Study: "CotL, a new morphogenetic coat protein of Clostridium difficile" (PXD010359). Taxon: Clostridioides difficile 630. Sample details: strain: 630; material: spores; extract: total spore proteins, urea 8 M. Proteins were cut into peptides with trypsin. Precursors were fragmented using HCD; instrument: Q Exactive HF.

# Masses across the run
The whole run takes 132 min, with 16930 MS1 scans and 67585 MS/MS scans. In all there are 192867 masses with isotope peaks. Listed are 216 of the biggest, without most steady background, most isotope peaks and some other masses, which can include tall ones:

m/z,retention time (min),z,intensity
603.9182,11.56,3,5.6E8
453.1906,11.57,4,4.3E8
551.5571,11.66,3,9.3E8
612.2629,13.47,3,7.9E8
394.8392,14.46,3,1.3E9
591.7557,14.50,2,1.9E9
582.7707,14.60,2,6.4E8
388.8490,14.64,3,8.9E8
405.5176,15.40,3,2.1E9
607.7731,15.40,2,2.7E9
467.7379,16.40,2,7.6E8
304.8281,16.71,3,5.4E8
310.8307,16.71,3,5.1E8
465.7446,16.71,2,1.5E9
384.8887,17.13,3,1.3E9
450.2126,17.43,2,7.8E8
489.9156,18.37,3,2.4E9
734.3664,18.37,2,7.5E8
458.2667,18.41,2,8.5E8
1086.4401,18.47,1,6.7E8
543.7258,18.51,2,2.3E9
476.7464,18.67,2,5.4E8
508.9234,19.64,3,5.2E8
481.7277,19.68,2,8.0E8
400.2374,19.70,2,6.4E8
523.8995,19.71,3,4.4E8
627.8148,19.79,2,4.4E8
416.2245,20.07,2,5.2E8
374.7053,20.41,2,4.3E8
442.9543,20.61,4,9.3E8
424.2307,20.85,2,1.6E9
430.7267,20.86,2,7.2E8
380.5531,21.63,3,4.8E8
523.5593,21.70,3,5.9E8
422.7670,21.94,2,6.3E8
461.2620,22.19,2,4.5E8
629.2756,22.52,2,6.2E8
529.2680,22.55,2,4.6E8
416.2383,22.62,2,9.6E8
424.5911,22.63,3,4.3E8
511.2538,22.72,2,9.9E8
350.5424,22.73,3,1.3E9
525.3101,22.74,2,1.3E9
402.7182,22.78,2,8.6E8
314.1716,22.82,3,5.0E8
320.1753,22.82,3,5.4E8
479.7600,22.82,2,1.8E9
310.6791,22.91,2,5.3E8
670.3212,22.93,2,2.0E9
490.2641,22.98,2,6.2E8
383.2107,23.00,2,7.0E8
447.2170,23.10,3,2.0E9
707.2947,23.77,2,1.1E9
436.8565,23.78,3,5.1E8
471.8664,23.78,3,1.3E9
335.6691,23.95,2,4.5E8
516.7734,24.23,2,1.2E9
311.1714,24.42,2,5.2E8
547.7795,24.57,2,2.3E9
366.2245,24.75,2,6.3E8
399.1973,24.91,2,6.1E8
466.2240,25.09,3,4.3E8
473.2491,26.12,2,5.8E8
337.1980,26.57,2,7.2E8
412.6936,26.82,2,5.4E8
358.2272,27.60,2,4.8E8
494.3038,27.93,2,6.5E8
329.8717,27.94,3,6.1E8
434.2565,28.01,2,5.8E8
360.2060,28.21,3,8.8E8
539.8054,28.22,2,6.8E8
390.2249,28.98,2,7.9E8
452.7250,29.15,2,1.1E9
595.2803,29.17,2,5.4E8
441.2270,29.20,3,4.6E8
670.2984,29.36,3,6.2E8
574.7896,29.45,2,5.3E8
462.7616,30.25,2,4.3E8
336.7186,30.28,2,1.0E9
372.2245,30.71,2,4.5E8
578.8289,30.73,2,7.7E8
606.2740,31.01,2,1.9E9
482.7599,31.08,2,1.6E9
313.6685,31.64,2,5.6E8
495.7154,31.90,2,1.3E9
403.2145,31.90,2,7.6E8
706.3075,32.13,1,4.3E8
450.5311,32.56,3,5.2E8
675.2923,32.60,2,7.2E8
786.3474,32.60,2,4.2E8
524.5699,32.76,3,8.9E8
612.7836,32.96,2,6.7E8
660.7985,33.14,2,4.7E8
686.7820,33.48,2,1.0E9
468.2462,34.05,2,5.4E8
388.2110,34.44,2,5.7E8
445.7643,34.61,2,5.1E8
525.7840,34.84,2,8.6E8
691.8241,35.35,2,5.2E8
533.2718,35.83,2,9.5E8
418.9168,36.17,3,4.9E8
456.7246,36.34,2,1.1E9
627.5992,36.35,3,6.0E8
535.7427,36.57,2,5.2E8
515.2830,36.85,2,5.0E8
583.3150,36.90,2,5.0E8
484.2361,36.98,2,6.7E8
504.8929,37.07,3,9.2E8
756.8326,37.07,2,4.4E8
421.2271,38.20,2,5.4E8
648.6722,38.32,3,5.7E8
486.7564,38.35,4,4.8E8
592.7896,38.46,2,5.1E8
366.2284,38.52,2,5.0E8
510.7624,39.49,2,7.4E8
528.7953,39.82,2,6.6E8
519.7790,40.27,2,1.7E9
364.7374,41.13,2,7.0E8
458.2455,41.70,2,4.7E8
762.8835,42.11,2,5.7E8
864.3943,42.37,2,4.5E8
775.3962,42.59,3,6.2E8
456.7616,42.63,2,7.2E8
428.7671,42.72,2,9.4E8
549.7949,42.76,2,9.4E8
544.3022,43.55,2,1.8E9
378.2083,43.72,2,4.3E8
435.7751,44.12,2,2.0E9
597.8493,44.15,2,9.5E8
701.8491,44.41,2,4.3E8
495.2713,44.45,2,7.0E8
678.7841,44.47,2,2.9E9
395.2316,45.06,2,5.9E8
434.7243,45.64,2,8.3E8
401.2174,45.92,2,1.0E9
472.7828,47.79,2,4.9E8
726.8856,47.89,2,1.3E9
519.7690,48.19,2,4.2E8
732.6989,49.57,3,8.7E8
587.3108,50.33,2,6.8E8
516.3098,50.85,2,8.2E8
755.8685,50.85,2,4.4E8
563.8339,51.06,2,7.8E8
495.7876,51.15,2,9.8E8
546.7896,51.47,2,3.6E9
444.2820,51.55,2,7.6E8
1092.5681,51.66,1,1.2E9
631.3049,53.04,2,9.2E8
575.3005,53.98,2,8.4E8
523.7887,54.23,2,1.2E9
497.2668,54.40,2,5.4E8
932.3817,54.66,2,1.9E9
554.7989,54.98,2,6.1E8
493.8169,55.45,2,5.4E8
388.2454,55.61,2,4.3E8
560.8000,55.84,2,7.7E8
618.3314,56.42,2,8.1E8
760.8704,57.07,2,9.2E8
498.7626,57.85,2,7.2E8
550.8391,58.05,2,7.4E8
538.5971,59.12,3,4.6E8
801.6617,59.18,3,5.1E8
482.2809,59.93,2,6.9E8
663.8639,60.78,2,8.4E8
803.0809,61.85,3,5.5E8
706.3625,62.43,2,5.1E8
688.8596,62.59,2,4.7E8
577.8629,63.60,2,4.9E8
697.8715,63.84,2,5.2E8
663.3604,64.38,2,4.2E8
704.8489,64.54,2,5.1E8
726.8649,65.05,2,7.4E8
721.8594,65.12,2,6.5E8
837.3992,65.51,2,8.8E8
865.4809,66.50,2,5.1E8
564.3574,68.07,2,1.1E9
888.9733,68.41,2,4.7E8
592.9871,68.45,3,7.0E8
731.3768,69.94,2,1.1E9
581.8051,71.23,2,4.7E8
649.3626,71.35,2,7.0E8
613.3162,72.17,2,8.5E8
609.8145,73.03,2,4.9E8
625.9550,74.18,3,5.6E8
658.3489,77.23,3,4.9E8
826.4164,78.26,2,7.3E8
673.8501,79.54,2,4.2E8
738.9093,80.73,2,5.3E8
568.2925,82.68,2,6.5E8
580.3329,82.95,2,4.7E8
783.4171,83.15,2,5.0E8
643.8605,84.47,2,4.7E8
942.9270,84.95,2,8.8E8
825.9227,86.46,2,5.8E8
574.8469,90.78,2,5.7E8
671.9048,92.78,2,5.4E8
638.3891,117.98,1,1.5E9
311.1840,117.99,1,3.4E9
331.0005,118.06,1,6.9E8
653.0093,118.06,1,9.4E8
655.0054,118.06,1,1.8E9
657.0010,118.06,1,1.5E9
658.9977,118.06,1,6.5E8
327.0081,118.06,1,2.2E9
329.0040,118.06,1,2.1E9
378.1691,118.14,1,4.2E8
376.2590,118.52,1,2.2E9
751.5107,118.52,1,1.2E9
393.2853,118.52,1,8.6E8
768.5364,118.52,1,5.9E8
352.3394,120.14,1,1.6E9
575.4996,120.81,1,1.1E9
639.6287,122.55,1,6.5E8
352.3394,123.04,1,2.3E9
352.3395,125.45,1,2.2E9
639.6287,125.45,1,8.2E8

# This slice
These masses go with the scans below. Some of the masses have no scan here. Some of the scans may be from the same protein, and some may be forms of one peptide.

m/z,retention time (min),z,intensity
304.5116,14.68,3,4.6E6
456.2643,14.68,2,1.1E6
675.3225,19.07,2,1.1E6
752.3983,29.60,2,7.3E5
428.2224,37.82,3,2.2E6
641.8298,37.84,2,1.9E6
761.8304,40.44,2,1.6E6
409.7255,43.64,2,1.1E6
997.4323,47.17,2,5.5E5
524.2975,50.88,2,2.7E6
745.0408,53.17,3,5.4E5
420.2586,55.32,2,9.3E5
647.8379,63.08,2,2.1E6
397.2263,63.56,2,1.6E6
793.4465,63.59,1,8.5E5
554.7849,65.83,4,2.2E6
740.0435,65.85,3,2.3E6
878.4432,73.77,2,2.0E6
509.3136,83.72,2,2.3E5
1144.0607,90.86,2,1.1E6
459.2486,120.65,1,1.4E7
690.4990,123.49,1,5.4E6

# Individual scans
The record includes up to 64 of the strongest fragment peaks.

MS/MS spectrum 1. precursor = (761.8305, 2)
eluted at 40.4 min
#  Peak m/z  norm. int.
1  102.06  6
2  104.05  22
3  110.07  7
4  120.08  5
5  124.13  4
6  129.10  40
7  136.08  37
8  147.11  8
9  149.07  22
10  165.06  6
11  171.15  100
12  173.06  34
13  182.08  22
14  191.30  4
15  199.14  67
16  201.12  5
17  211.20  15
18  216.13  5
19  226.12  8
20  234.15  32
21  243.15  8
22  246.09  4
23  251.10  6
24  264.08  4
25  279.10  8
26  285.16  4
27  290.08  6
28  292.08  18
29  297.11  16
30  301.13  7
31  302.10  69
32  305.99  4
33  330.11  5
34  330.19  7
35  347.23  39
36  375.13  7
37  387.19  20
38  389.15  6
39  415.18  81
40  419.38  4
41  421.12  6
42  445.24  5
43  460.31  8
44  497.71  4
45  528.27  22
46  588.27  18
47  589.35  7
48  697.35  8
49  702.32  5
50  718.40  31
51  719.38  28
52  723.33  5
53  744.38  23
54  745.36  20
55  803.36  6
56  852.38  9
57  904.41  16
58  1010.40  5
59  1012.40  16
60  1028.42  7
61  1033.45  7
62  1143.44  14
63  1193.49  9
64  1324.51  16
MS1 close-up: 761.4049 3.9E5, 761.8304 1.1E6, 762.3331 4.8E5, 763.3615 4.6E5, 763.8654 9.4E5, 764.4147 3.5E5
Peptide call: VVMC(+57.02)ETTNKYDY
Estimated confidence: 0.99
Protein: DUF3867 domain-containing protein (CD630_14000, Q18BR7)
Fragment annotation:
102.06 → E immonium
104.05 → M immonium
136.08 → Y immonium
171.15 → a2
182.08 → y1
199.14 → b2
279.10 → y2-H2O
297.11 → y2
330.19 → b3
421.12 → int MC(+57.02)E
445.24 → int TTNK
588.27 → y4
702.32 → y5
803.36 → y6
904.41 → y7
1033.45 → y8
1193.49 → y9
1324.51 → y10

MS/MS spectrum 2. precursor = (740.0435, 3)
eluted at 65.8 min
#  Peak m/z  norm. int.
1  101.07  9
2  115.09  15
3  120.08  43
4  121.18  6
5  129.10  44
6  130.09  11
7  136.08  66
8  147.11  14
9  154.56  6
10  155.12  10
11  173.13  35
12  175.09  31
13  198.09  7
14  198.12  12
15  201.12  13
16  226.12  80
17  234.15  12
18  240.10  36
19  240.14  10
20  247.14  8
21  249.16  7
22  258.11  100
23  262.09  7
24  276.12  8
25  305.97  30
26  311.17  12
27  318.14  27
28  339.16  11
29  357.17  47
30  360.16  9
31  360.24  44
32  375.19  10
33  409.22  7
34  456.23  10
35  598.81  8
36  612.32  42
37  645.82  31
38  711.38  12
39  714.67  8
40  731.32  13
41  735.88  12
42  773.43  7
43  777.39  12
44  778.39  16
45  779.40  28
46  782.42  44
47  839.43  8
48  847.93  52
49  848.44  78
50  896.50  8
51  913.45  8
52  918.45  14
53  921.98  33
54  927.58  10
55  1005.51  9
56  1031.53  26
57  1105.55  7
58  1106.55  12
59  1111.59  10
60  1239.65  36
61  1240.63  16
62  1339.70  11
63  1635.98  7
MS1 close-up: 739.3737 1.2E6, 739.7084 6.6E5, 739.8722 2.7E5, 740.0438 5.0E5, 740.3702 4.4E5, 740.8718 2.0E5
Peptide call: SSTVFPQMVEN(+0.98)TIAVHDGRK as its M+1 isotope
Estimated confidence: 0.85
Protein: Small ribosomal subunit protein uS19 (rpsS, Q18CG2)
Fragment annotation:
101.07 → Q immonium
120.08 → F immonium
129.10 → y1-H2O
130.09 → y1-NH3
147.11 → y1
173.13 → int TV-CO
198.12 → int PQ-CO
201.12 → int TV
226.12 → int PQ
258.11 → b3-H2O
276.12 → b3
357.17 → b4-H2O
360.24 → y3
375.19 → b4
456.23 → int PQMV
612.32 → y5
711.38 → y6
735.88 → y13^2
782.42 → y7
839.43 → y15-H2O^2
848.44 → y15^2
913.45 → y16-NH3^2
1111.59 → y10
1240.63 → y11
1339.70 → y12

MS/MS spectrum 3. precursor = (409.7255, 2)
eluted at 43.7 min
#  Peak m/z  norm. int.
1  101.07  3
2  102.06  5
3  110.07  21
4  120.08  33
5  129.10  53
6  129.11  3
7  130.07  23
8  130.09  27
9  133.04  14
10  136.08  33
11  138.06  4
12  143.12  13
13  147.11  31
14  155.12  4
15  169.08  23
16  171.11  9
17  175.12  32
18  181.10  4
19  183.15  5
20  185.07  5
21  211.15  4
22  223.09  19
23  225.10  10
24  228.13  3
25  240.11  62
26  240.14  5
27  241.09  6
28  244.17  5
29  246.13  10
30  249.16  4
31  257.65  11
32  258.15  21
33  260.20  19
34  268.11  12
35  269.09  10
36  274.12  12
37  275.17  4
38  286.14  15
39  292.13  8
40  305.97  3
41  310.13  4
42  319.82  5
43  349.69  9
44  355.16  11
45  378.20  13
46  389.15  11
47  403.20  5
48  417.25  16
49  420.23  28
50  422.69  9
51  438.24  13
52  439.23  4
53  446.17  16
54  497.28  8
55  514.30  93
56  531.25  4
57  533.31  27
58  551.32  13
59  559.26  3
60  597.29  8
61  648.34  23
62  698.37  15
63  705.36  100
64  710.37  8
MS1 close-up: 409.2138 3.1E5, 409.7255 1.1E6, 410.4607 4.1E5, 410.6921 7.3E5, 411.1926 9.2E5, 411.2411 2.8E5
Peptide call: LGDLC(+57.02)LK
Estimated confidence: 0.90
Protein: Guanine deaminase (Guanase) (Guanine aminase) (Guanine aminohydrolase) (GAH) (guaD, Q186L8)
Fragment annotation:
129.10 → y1-H2O
130.09 → y1-NH3
133.04 → C(cam) immonium
143.12 → a2
147.11 → y1
171.11 → b2
258.15 → a3
260.20 → y2
286.14 → b3
389.15 → int DLC(+57.02)
403.20 → y3-NH3
420.23 → y3
446.17 → int GDLC(+57.02)
533.31 → y4
559.26 → b5
648.34 → y5
705.36 → y6

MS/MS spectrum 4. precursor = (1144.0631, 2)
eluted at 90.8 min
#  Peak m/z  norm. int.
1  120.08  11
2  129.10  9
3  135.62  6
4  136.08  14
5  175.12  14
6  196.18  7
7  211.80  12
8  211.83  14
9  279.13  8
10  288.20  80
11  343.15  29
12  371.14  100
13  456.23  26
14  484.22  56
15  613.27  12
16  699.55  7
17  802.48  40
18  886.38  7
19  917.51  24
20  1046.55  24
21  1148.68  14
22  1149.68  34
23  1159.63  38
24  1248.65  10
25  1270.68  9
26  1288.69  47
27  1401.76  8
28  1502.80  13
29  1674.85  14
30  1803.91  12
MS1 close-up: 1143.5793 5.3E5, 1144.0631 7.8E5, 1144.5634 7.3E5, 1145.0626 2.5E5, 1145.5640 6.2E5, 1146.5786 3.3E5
Peptide call: C(+57.02)N(-17.03)LIEGDTIELEDASIKDIR
Estimated confidence: 0.75
Protein: Polymer-forming cytoskeletal (CD630_28470, Q183T2), if the peptide is right
Fragment annotation:
175.12 → y1
288.20 → y2
343.15 → a3
371.14 → b3
456.23 → a4
484.22 → b4
613.27 → b5
802.48 → y7
886.38 → b8
917.51 → y8
1046.55 → y9
1159.63 → y10
1270.68 → y11-H2O
1288.69 → y11
1401.76 → y12
1502.80 → y13
1674.85 → y15
1803.91 → y16

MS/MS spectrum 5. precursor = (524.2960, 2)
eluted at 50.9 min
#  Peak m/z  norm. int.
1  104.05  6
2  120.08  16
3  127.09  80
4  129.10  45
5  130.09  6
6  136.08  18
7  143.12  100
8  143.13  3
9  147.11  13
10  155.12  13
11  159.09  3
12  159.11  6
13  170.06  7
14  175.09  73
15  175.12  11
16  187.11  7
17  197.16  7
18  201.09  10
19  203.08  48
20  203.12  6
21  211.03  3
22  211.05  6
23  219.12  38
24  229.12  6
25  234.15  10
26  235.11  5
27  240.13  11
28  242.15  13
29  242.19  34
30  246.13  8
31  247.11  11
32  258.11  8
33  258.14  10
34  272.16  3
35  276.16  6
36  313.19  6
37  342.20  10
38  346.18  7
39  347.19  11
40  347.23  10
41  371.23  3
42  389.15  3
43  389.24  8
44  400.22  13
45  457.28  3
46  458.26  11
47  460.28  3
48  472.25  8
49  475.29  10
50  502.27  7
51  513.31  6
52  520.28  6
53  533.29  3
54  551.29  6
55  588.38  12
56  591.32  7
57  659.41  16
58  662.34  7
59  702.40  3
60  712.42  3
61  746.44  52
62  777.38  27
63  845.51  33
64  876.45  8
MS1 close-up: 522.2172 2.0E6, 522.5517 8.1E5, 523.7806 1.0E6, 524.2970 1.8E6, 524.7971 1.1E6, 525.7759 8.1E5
Peptide call: AMVSAIQLSK
Estimated confidence: 0.99
Protein: Guanine deaminase (Guanase) (Guanine aminase) (Guanine aminohydrolase) (GAH) (guaD, Q186L8)
Fragment annotation:
104.05 → M immonium
129.10 → y1-H2O
130.09 → y1-NH3
147.11 → y1
175.09 → a2
203.08 → b2
234.15 → y2
240.13 → int VSA-H2O
258.14 → int VSA
272.16 → int SAI
313.19 → int AIQ
347.23 → y3
371.23 → int VSAI
400.22 → int SAIQ
457.28 → y4-H2O
458.26 → y4-NH3
475.29 → y4
588.38 → y5
659.41 → y6
746.44 → y7
845.51 → y8

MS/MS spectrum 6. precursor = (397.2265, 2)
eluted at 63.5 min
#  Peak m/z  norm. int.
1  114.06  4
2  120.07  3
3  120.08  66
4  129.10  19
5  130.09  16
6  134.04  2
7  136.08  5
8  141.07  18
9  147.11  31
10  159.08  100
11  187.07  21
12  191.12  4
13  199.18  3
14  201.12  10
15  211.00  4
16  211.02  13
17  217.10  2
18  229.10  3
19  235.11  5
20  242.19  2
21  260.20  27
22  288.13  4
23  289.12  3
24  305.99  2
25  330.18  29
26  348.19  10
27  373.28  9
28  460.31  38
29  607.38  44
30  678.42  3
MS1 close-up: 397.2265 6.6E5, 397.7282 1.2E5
Peptide call: DAFSLIK
Estimated confidence: 0.99
Protein: Polymer-forming cytoskeletal (CD630_28470, Q183T2)
Fragment annotation:
120.08 → F immonium
129.10 → y1-H2O
130.09 → y1-NH3
147.11 → y1
159.08 → a2
187.07 → b2
201.12 → int SL
217.10 → int FS-H2O
235.11 → int FS
260.20 → y2
330.18 → int FSL-H2O
348.19 → int FSL
373.28 → y3
460.31 → y4
607.38 → y5
678.42 → y6

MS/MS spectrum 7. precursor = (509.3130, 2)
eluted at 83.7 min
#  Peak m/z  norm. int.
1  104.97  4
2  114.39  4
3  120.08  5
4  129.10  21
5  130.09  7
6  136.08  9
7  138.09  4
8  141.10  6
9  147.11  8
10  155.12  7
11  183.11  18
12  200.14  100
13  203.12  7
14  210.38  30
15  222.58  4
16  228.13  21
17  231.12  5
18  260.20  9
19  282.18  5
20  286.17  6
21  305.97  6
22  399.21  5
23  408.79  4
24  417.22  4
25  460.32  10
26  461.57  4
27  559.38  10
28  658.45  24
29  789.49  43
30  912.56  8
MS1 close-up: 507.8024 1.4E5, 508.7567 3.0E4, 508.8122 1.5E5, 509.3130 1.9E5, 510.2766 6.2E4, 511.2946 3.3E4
Peptide call: NLMVVSLLK as its M+1 isotope
Estimated confidence: 0.99
Protein: Hypoxanthine phosphoribosyltransferase (hpt1, Q17ZX6)
Fragment annotation:
129.10 → y1-H2O
130.09 → y1-NH3
147.11 → y1
200.14 → a2
203.12 → int MV-CO
228.13 → b2
231.12 → int MV
260.20 → y2
417.22 → int MVVS
460.32 → y4
559.38 → y5
658.45 → y6
789.49 → y7

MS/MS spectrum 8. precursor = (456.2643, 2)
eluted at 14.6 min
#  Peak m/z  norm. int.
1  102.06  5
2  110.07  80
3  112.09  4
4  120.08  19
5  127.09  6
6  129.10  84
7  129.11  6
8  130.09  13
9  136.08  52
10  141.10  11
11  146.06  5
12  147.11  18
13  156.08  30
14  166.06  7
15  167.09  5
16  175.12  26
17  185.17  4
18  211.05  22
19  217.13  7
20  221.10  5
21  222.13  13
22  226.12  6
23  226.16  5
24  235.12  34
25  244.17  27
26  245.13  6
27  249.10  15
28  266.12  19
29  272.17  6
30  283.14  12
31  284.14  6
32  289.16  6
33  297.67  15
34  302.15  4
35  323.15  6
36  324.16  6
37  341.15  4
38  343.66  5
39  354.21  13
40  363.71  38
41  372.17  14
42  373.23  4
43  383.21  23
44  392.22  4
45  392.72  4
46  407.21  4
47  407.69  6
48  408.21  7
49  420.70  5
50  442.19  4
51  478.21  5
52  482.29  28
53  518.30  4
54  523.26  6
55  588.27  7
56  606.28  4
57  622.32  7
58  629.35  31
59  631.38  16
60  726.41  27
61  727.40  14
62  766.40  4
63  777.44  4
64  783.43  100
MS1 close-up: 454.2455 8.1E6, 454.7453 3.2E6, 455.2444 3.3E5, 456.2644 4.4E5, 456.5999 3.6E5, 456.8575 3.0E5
Peptide call: KGPFVHAR
Estimated confidence: 0.99
Protein: Small ribosomal subunit protein uS19 (rpsS, Q18CG2)
Fragment annotation:
110.07 → H immonium
112.09 → R-NH3 immonium
120.08 → F immonium
129.11 → R immonium
175.12 → y1
302.15 → int GPF
363.71 → y6^2
383.21 → y3
392.22 → y7^2
392.72 → y7^2 M+1
482.29 → y4
629.35 → y5
726.41 → y6
766.40 → y7-NH3
783.43 → y7

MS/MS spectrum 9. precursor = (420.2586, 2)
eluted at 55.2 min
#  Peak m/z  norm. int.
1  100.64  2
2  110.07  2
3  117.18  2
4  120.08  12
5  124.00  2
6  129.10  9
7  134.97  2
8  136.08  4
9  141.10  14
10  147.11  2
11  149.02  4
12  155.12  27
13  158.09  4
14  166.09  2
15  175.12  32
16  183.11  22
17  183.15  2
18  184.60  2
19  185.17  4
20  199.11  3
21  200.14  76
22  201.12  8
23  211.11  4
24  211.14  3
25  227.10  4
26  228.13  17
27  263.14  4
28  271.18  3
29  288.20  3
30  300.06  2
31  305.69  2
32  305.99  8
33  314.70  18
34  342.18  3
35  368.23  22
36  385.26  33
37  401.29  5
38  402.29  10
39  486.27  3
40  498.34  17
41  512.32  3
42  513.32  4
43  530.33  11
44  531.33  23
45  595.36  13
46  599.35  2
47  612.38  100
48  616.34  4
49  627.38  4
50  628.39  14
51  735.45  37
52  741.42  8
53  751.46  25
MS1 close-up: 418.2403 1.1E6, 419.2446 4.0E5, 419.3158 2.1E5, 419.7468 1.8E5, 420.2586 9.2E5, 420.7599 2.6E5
Peptide call: NINLPLR
Estimated confidence: 0.99
Protein: Hypoxanthine phosphoribosyltransferase (hpt1, Q17ZX6)
Fragment annotation:
158.09 → y1-NH3
175.12 → y1
183.15 → int LP-CO
200.14 → a2
211.11 → b2-NH3
211.14 → int LP
228.13 → b2
271.18 → y2-NH3
288.20 → y2
342.18 → b3
368.23 → y3-NH3
385.26 → y3
498.34 → y4
595.36 → y5-NH3
612.38 → y5

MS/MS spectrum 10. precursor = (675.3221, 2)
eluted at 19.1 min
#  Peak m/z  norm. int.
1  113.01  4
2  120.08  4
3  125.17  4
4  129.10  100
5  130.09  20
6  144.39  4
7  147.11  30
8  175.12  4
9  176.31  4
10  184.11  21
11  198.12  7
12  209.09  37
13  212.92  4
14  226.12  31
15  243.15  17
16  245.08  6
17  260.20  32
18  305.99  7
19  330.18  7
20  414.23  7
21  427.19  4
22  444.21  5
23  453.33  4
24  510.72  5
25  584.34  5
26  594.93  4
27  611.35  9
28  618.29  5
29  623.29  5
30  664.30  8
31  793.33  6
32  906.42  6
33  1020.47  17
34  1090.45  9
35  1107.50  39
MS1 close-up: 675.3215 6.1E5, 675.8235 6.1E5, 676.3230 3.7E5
Peptide call: NKSNIEC(+57.02)EDIK
Estimated confidence: 0.99
Protein: Polymer-forming cytoskeletal (CD630_28470, Q183T2)
Fragment annotation:
129.10 → y1-H2O
130.09 → y1-NH3
147.11 → y1
226.12 → b2-NH3
243.15 → b2
245.08 → int ED
260.20 → y2
330.18 → b3
427.19 → b4-NH3
444.21 → int SNIE
618.29 → y10^2
664.30 → y5
793.33 → y6
906.42 → y7
1020.47 → y8
1090.45 → b9
1107.50 → y9

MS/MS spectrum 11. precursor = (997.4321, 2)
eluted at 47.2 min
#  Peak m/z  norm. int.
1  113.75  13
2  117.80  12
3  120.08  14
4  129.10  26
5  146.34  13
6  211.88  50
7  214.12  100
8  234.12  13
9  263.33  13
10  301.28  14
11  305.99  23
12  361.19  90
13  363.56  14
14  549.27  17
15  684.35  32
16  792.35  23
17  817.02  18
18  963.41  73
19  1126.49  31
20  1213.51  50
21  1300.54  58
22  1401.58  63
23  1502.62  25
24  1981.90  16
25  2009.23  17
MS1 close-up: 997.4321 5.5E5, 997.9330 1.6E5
Peptide call: VNFMTTSSYGNNEESTGR
Estimated confidence: 0.99
Protein: Hypoxanthine phosphoribosyltransferase (hpt1, Q17ZX6)
Fragment annotation:
120.08 → F immonium
214.12 → b2
361.19 → b3
549.27 → y5
792.35 → y7
963.41 → y9
1126.49 → y10
1213.51 → y11
1300.54 → y12
1401.58 → y13
1502.62 → y14

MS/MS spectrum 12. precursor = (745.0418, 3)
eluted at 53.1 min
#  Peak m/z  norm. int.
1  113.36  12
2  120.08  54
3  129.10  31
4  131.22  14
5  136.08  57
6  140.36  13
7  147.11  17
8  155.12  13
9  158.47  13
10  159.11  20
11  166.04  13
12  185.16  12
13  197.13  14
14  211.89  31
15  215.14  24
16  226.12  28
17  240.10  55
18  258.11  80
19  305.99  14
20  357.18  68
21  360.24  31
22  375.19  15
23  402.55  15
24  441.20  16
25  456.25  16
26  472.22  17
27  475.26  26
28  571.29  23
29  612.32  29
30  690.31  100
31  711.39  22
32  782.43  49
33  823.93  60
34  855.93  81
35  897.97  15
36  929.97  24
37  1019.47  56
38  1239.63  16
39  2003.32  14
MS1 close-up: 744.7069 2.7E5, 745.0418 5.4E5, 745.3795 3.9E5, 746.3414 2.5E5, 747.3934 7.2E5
Peptide call: SSTVFPQM(+15.99)VENTIAVHDGRK as its M+1 isotope
Estimated confidence: 0.90
Protein: Small ribosomal subunit protein uS19 (rpsS, Q18CG2)
Fragment annotation:
120.08 → F immonium
129.10 → y1-H2O
147.11 → y1
197.13 → int TI-H2O
215.14 → int TI
226.12 → int PQ
258.11 → b3-H2O
357.18 → b4-H2O
360.24 → y3
375.19 → b4
472.22 → int PQM(+15.99)V
475.26 → y4
612.32 → y5
711.39 → y6
782.43 → y7
823.93 → y15-CH4SO^2
855.93 → y15^2

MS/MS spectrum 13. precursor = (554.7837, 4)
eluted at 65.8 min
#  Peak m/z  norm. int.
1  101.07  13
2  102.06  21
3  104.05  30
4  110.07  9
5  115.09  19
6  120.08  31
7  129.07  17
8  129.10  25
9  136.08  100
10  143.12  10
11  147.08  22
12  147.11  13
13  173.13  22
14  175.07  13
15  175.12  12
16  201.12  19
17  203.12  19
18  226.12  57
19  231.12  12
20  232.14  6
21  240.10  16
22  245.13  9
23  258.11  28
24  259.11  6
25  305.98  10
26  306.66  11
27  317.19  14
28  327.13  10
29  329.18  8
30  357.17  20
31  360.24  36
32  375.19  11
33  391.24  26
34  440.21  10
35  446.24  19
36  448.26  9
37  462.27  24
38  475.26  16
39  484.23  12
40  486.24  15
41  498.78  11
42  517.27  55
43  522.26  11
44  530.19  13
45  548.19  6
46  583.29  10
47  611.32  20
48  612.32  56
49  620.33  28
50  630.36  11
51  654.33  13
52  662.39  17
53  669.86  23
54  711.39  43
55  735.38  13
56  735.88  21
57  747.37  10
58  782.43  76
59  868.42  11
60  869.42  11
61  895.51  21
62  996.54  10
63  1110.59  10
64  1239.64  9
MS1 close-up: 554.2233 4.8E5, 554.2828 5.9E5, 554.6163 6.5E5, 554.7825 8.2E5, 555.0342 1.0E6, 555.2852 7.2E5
Peptide call: SSTVFPQMVENTIAVHDGRK
Estimated confidence: 0.99
Protein: Small ribosomal subunit protein uS19 (rpsS, Q18CG2)
Fragment annotation:
101.07 → Q immonium
102.06 → E immonium
104.05 → M immonium
110.07 → H immonium
120.08 → F immonium
129.10 → y1-H2O
147.08 → a2
147.11 → y1
173.13 → int TV-CO
175.07 → b2
201.12 → int TV
203.12 → int MV-CO
226.12 → int PQ
231.12 → int MV
245.13 → int FP
258.11 → b3-H2O
306.66 → y5^2
329.18 → int NTI
357.17 → b4-H2O
360.24 → y3
375.19 → b4
448.26 → y8^2
475.26 → y4
498.78 → y9^2
522.26 → b5
611.32 → y11-H2O^2
612.32 → y5
620.33 → y11^2
669.86 → y12^2
711.39 → y6
735.38 → y13^2
735.88 → y13^2 M+1
747.37 → b7
782.43 → y7
895.51 → y8
996.54 → y9
1110.59 → y10
1239.64 → y11

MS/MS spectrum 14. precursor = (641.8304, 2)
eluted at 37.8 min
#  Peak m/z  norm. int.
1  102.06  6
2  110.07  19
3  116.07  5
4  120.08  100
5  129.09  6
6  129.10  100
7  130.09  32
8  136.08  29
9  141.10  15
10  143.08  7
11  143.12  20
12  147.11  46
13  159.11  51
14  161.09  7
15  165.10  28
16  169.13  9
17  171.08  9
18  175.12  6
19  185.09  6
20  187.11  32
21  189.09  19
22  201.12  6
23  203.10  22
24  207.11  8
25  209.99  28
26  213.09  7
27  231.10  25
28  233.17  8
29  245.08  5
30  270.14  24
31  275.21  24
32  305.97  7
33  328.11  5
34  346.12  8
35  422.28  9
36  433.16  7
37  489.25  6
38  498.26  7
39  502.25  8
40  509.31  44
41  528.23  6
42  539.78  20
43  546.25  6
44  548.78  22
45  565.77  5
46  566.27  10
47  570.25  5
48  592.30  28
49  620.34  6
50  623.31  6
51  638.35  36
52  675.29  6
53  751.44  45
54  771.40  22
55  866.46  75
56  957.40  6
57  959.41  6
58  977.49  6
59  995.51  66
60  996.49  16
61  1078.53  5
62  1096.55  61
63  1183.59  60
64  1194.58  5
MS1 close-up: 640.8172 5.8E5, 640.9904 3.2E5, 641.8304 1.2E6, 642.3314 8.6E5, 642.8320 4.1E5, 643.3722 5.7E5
Peptide call: VSTEDLESFKK
Estimated confidence: 0.99
Protein: DUF3867 domain-containing protein (CD630_14000, Q18BR7)
Fragment annotation:
102.06 → E immonium
120.08 → F immonium
129.10 → y1-H2O
130.09 → y1-NH3
147.11 → y1
159.11 → a2
161.09 → int ST-CO
171.08 → int ST-H2O
187.11 → b2
189.09 → int ST
203.10 → int TE-CO
213.09 → int TE-H2O
231.10 → int TE
245.08 → int ED
270.14 → b3-H2O
275.21 → y2
328.11 → int TED-H2O
346.12 → int TED
422.28 → y3
433.16 → int STED
489.25 → y8-H2O^2
498.26 → y8^2
509.31 → y4
539.78 → y9-H2O^2
548.78 → y9^2
592.30 → y10^2
620.34 → y5-H2O
638.35 → y5
751.44 → y6
866.46 → y7
977.49 → y8-H2O
995.51 → y8
1078.53 → y9-H2O
1096.55 → y9
1183.59 → y10

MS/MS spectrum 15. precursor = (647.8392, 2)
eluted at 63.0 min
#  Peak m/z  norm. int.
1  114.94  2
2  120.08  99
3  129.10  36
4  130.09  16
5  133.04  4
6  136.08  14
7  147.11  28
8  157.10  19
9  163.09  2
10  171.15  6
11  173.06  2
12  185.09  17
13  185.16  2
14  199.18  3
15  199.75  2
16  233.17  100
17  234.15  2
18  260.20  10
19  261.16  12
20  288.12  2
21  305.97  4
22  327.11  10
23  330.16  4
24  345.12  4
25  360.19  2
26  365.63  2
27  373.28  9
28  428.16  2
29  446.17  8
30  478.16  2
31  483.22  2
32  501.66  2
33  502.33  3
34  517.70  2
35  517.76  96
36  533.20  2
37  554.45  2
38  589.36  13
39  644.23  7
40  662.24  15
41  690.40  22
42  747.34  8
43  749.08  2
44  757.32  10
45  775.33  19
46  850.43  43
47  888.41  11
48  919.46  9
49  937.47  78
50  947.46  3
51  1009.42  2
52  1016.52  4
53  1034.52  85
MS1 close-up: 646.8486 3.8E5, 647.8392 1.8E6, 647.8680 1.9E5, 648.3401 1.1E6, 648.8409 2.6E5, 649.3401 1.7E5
Peptide call: FIPSC(+57.02)TSELLK
Estimated confidence: 0.99
Protein: Guanine deaminase (Guanase) (Guanine aminase) (Guanine aminohydrolase) (GAH) (guaD, Q186L8)
Fragment annotation:
120.08 → F immonium
129.10 → y1-H2O
130.09 → y1-NH3
133.04 → C(cam) immonium
147.11 → y1
157.10 → int PS-CO
185.09 → int PS
233.17 → a2
260.20 → y2
261.16 → b2
327.11 → int PSC(+57.02)-H2O
330.16 → int SEL
345.12 → int PSC(+57.02)
373.28 → y3
446.17 → int PSC(+57.02)T
478.16 → int C(+57.02)TSE
502.33 → y4
517.76 → y9^2
533.20 → int PSC(+57.02)TS
589.36 → y5
662.24 → int PSC(+57.02)TSE
690.40 → y6
850.43 → y7
919.46 → y8-H2O
937.47 → y8
1016.52 → y9-H2O
1034.52 → y9

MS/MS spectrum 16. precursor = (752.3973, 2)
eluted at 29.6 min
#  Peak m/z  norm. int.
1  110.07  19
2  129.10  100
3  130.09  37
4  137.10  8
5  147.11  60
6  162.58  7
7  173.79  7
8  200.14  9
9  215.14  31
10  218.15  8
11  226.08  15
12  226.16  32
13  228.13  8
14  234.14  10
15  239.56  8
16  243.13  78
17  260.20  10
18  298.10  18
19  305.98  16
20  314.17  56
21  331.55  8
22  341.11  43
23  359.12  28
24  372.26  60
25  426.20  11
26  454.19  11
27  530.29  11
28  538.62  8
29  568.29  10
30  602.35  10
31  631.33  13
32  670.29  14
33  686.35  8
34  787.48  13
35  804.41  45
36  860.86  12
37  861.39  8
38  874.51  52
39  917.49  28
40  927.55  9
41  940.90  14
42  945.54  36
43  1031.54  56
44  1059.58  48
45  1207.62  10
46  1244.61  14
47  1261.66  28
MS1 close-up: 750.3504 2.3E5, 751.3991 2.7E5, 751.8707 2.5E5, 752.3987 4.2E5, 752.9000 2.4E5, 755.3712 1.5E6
Peptide call: IEAMNASGNKEVIK
Estimated confidence: 0.99
Protein: Small ribosomal subunit protein uS19 (rpsS, Q18CG2)
Fragment annotation:
129.10 → y1-H2O
130.09 → y1-NH3
147.11 → y1
215.14 → a2
243.13 → b2
260.20 → y2
314.17 → b3
530.29 → y10^2
631.33 → y12^2
787.48 → y7
874.51 → y8
945.54 → y9
1059.58 → y10
1244.61 → b12
1261.66 → y12
Looks chimeric with: ENDINLSDTEPKK, charge 2, m/z 751.87; its peaks: b3 359.12, y3 372.26, y7 804.41, y9 1031.54

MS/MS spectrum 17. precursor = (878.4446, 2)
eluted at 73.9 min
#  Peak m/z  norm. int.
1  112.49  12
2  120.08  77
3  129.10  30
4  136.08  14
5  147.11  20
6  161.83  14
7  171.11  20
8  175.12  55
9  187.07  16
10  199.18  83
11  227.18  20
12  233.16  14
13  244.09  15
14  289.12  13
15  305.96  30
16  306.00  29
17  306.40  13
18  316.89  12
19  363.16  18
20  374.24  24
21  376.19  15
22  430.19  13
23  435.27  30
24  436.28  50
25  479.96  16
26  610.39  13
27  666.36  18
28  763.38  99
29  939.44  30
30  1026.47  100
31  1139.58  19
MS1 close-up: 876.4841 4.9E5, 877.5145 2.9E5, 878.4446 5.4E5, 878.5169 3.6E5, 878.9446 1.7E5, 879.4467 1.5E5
Peptide call: ILGEGFISSGEYENIK
Estimated confidence: 0.90
Protein: Polymer-forming cytoskeletal (CD630_28470, Q183T2)
Fragment annotation:
120.08 → F immonium
129.10 → y1-H2O
136.08 → Y immonium
147.11 → y1
171.11 → int LG
187.07 → int GE
199.18 → a2
227.18 → b2
244.09 → int EN
374.24 → y3
666.36 → y5
939.44 → y8
1026.47 → y9
1139.58 → y10

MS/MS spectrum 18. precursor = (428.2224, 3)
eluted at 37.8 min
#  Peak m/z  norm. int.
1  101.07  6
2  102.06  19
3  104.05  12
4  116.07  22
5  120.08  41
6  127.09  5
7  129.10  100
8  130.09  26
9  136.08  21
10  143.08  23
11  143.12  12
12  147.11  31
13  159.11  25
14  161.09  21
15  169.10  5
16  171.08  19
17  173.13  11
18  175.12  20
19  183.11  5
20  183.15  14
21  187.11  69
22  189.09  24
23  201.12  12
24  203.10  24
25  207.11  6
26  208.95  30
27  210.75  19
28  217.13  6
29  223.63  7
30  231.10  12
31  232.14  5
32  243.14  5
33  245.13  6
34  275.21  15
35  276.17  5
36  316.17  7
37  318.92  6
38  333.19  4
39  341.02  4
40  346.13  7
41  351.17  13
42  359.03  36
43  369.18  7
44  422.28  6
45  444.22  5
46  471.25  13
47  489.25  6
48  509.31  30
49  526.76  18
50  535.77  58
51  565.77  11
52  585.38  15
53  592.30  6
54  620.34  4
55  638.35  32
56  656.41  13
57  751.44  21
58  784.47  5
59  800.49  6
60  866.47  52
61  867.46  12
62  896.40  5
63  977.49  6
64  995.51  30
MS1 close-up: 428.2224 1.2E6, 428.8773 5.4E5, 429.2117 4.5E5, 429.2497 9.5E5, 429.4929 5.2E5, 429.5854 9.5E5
Same neutral mass as scan 14, at another charge and at about the same time. The peaks in common include that scan's y2, y3, y4, y5, y6, y7, y8 and y10^2.
Peptide call: VSTEDLESFKK
Estimated confidence: 0.99
Protein: DUF3867 domain-containing protein (CD630_14000, Q18BR7)
Fragment annotation:
102.06 → E immonium
120.08 → F immonium
129.10 → y1-H2O
130.09 → y1-NH3
147.11 → y1
159.11 → a2
169.10 → b2-H2O
187.11 → b2
275.21 → y2
346.13 → int TED
422.28 → y3
489.25 → y8-H2O^2
509.31 → y4
592.30 → y10^2
620.34 → y5-H2O
638.35 → y5
751.44 → y6
866.47 → y7
977.49 → y8-H2O
995.51 → y8

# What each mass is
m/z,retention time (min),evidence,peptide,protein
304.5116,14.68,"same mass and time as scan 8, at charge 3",KGPFVHAR,rpsS
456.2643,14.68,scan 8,KGPFVHAR,rpsS
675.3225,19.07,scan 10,NKSNIEC(+57.02)EDIK,Polymer-forming cytoskeletal (Q183T2)
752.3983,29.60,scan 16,IEAMNASGNKEVIK,rpsS
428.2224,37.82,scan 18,VSTEDLESFKK,DUF3867 domain-containing protein (Q18BR7)
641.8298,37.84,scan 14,VSTEDLESFKK,DUF3867 domain-containing protein (Q18BR7)
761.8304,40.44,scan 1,VVMC(+57.02)ETTNKYDY,DUF3867 domain-containing protein (Q18BR7)
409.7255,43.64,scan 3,LGDLC(+57.02)LK,guaD
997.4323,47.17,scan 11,VNFMTTSSYGNNEESTGR,hpt1
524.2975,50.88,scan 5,AMVSAIQLSK,guaD
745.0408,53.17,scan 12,SSTVFPQM(+15.99)VENTIAVHDGRK as its M+1 isotope,rpsS
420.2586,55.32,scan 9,NINLPLR,hpt1
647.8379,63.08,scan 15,FIPSC(+57.02)TSELLK,guaD
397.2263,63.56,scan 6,DAFSLIK,Polymer-forming cytoskeletal (Q183T2)
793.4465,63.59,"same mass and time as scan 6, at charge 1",DAFSLIK,Polymer-forming cytoskeletal (Q183T2)
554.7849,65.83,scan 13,SSTVFPQMVENTIAVHDGRK,rpsS
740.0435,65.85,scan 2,SSTVFPQMVEN(+0.98)TIAVHDGRK as its M+1 isotope,rpsS
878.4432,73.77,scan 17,ILGEGFISSGEYENIK,Polymer-forming cytoskeletal (Q183T2)
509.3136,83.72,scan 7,NLMVVSLLK as its M+1 isotope,hpt1
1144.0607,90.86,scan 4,C(+57.02)N(-17.03)LIEGDTIELEDASIKDIR (uncertain),"Polymer-forming cytoskeletal (Q183T2), if the peptide is right"
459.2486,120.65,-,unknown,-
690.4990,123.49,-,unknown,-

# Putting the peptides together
- Scans 1, 14 and 18: 2 peptides of DUF3867 domain-containing protein (CD630_14000, Q18BR7). These scans cover residues 106-116 and 186-197 of its 197 residues.
- Scans 2, 8, 12, 13 and 16: 3 peptides of Small ribosomal subunit protein uS19 (rpsS, Q18CG2). These scans cover residues 7-14, 19-32 and 37-56 of its 93 residues.
- Scans 3, 5 and 15: 3 peptides of Guanine deaminase (Guanase) (Guanine aminase) (Guanine aminohydrolase) (GAH) (guaD, Q186L8). These scans cover residues 195-205, 207-213 and 324-333 of its 423 residues.
- Scans 6, 10 and 17: 3 peptides of Polymer-forming cytoskeletal (CD630_28470, Q183T2). These scans cover residues 8-23, 132-142 and 183-189 of its 255 residues. Scan 4 may belong here too.
- Scans 7, 9 and 11: 3 peptides of Hypoxanthine phosphoribosyltransferase (hpt1, Q17ZX6). These scans cover residues 36-44 and 56-80 of its 179 residues.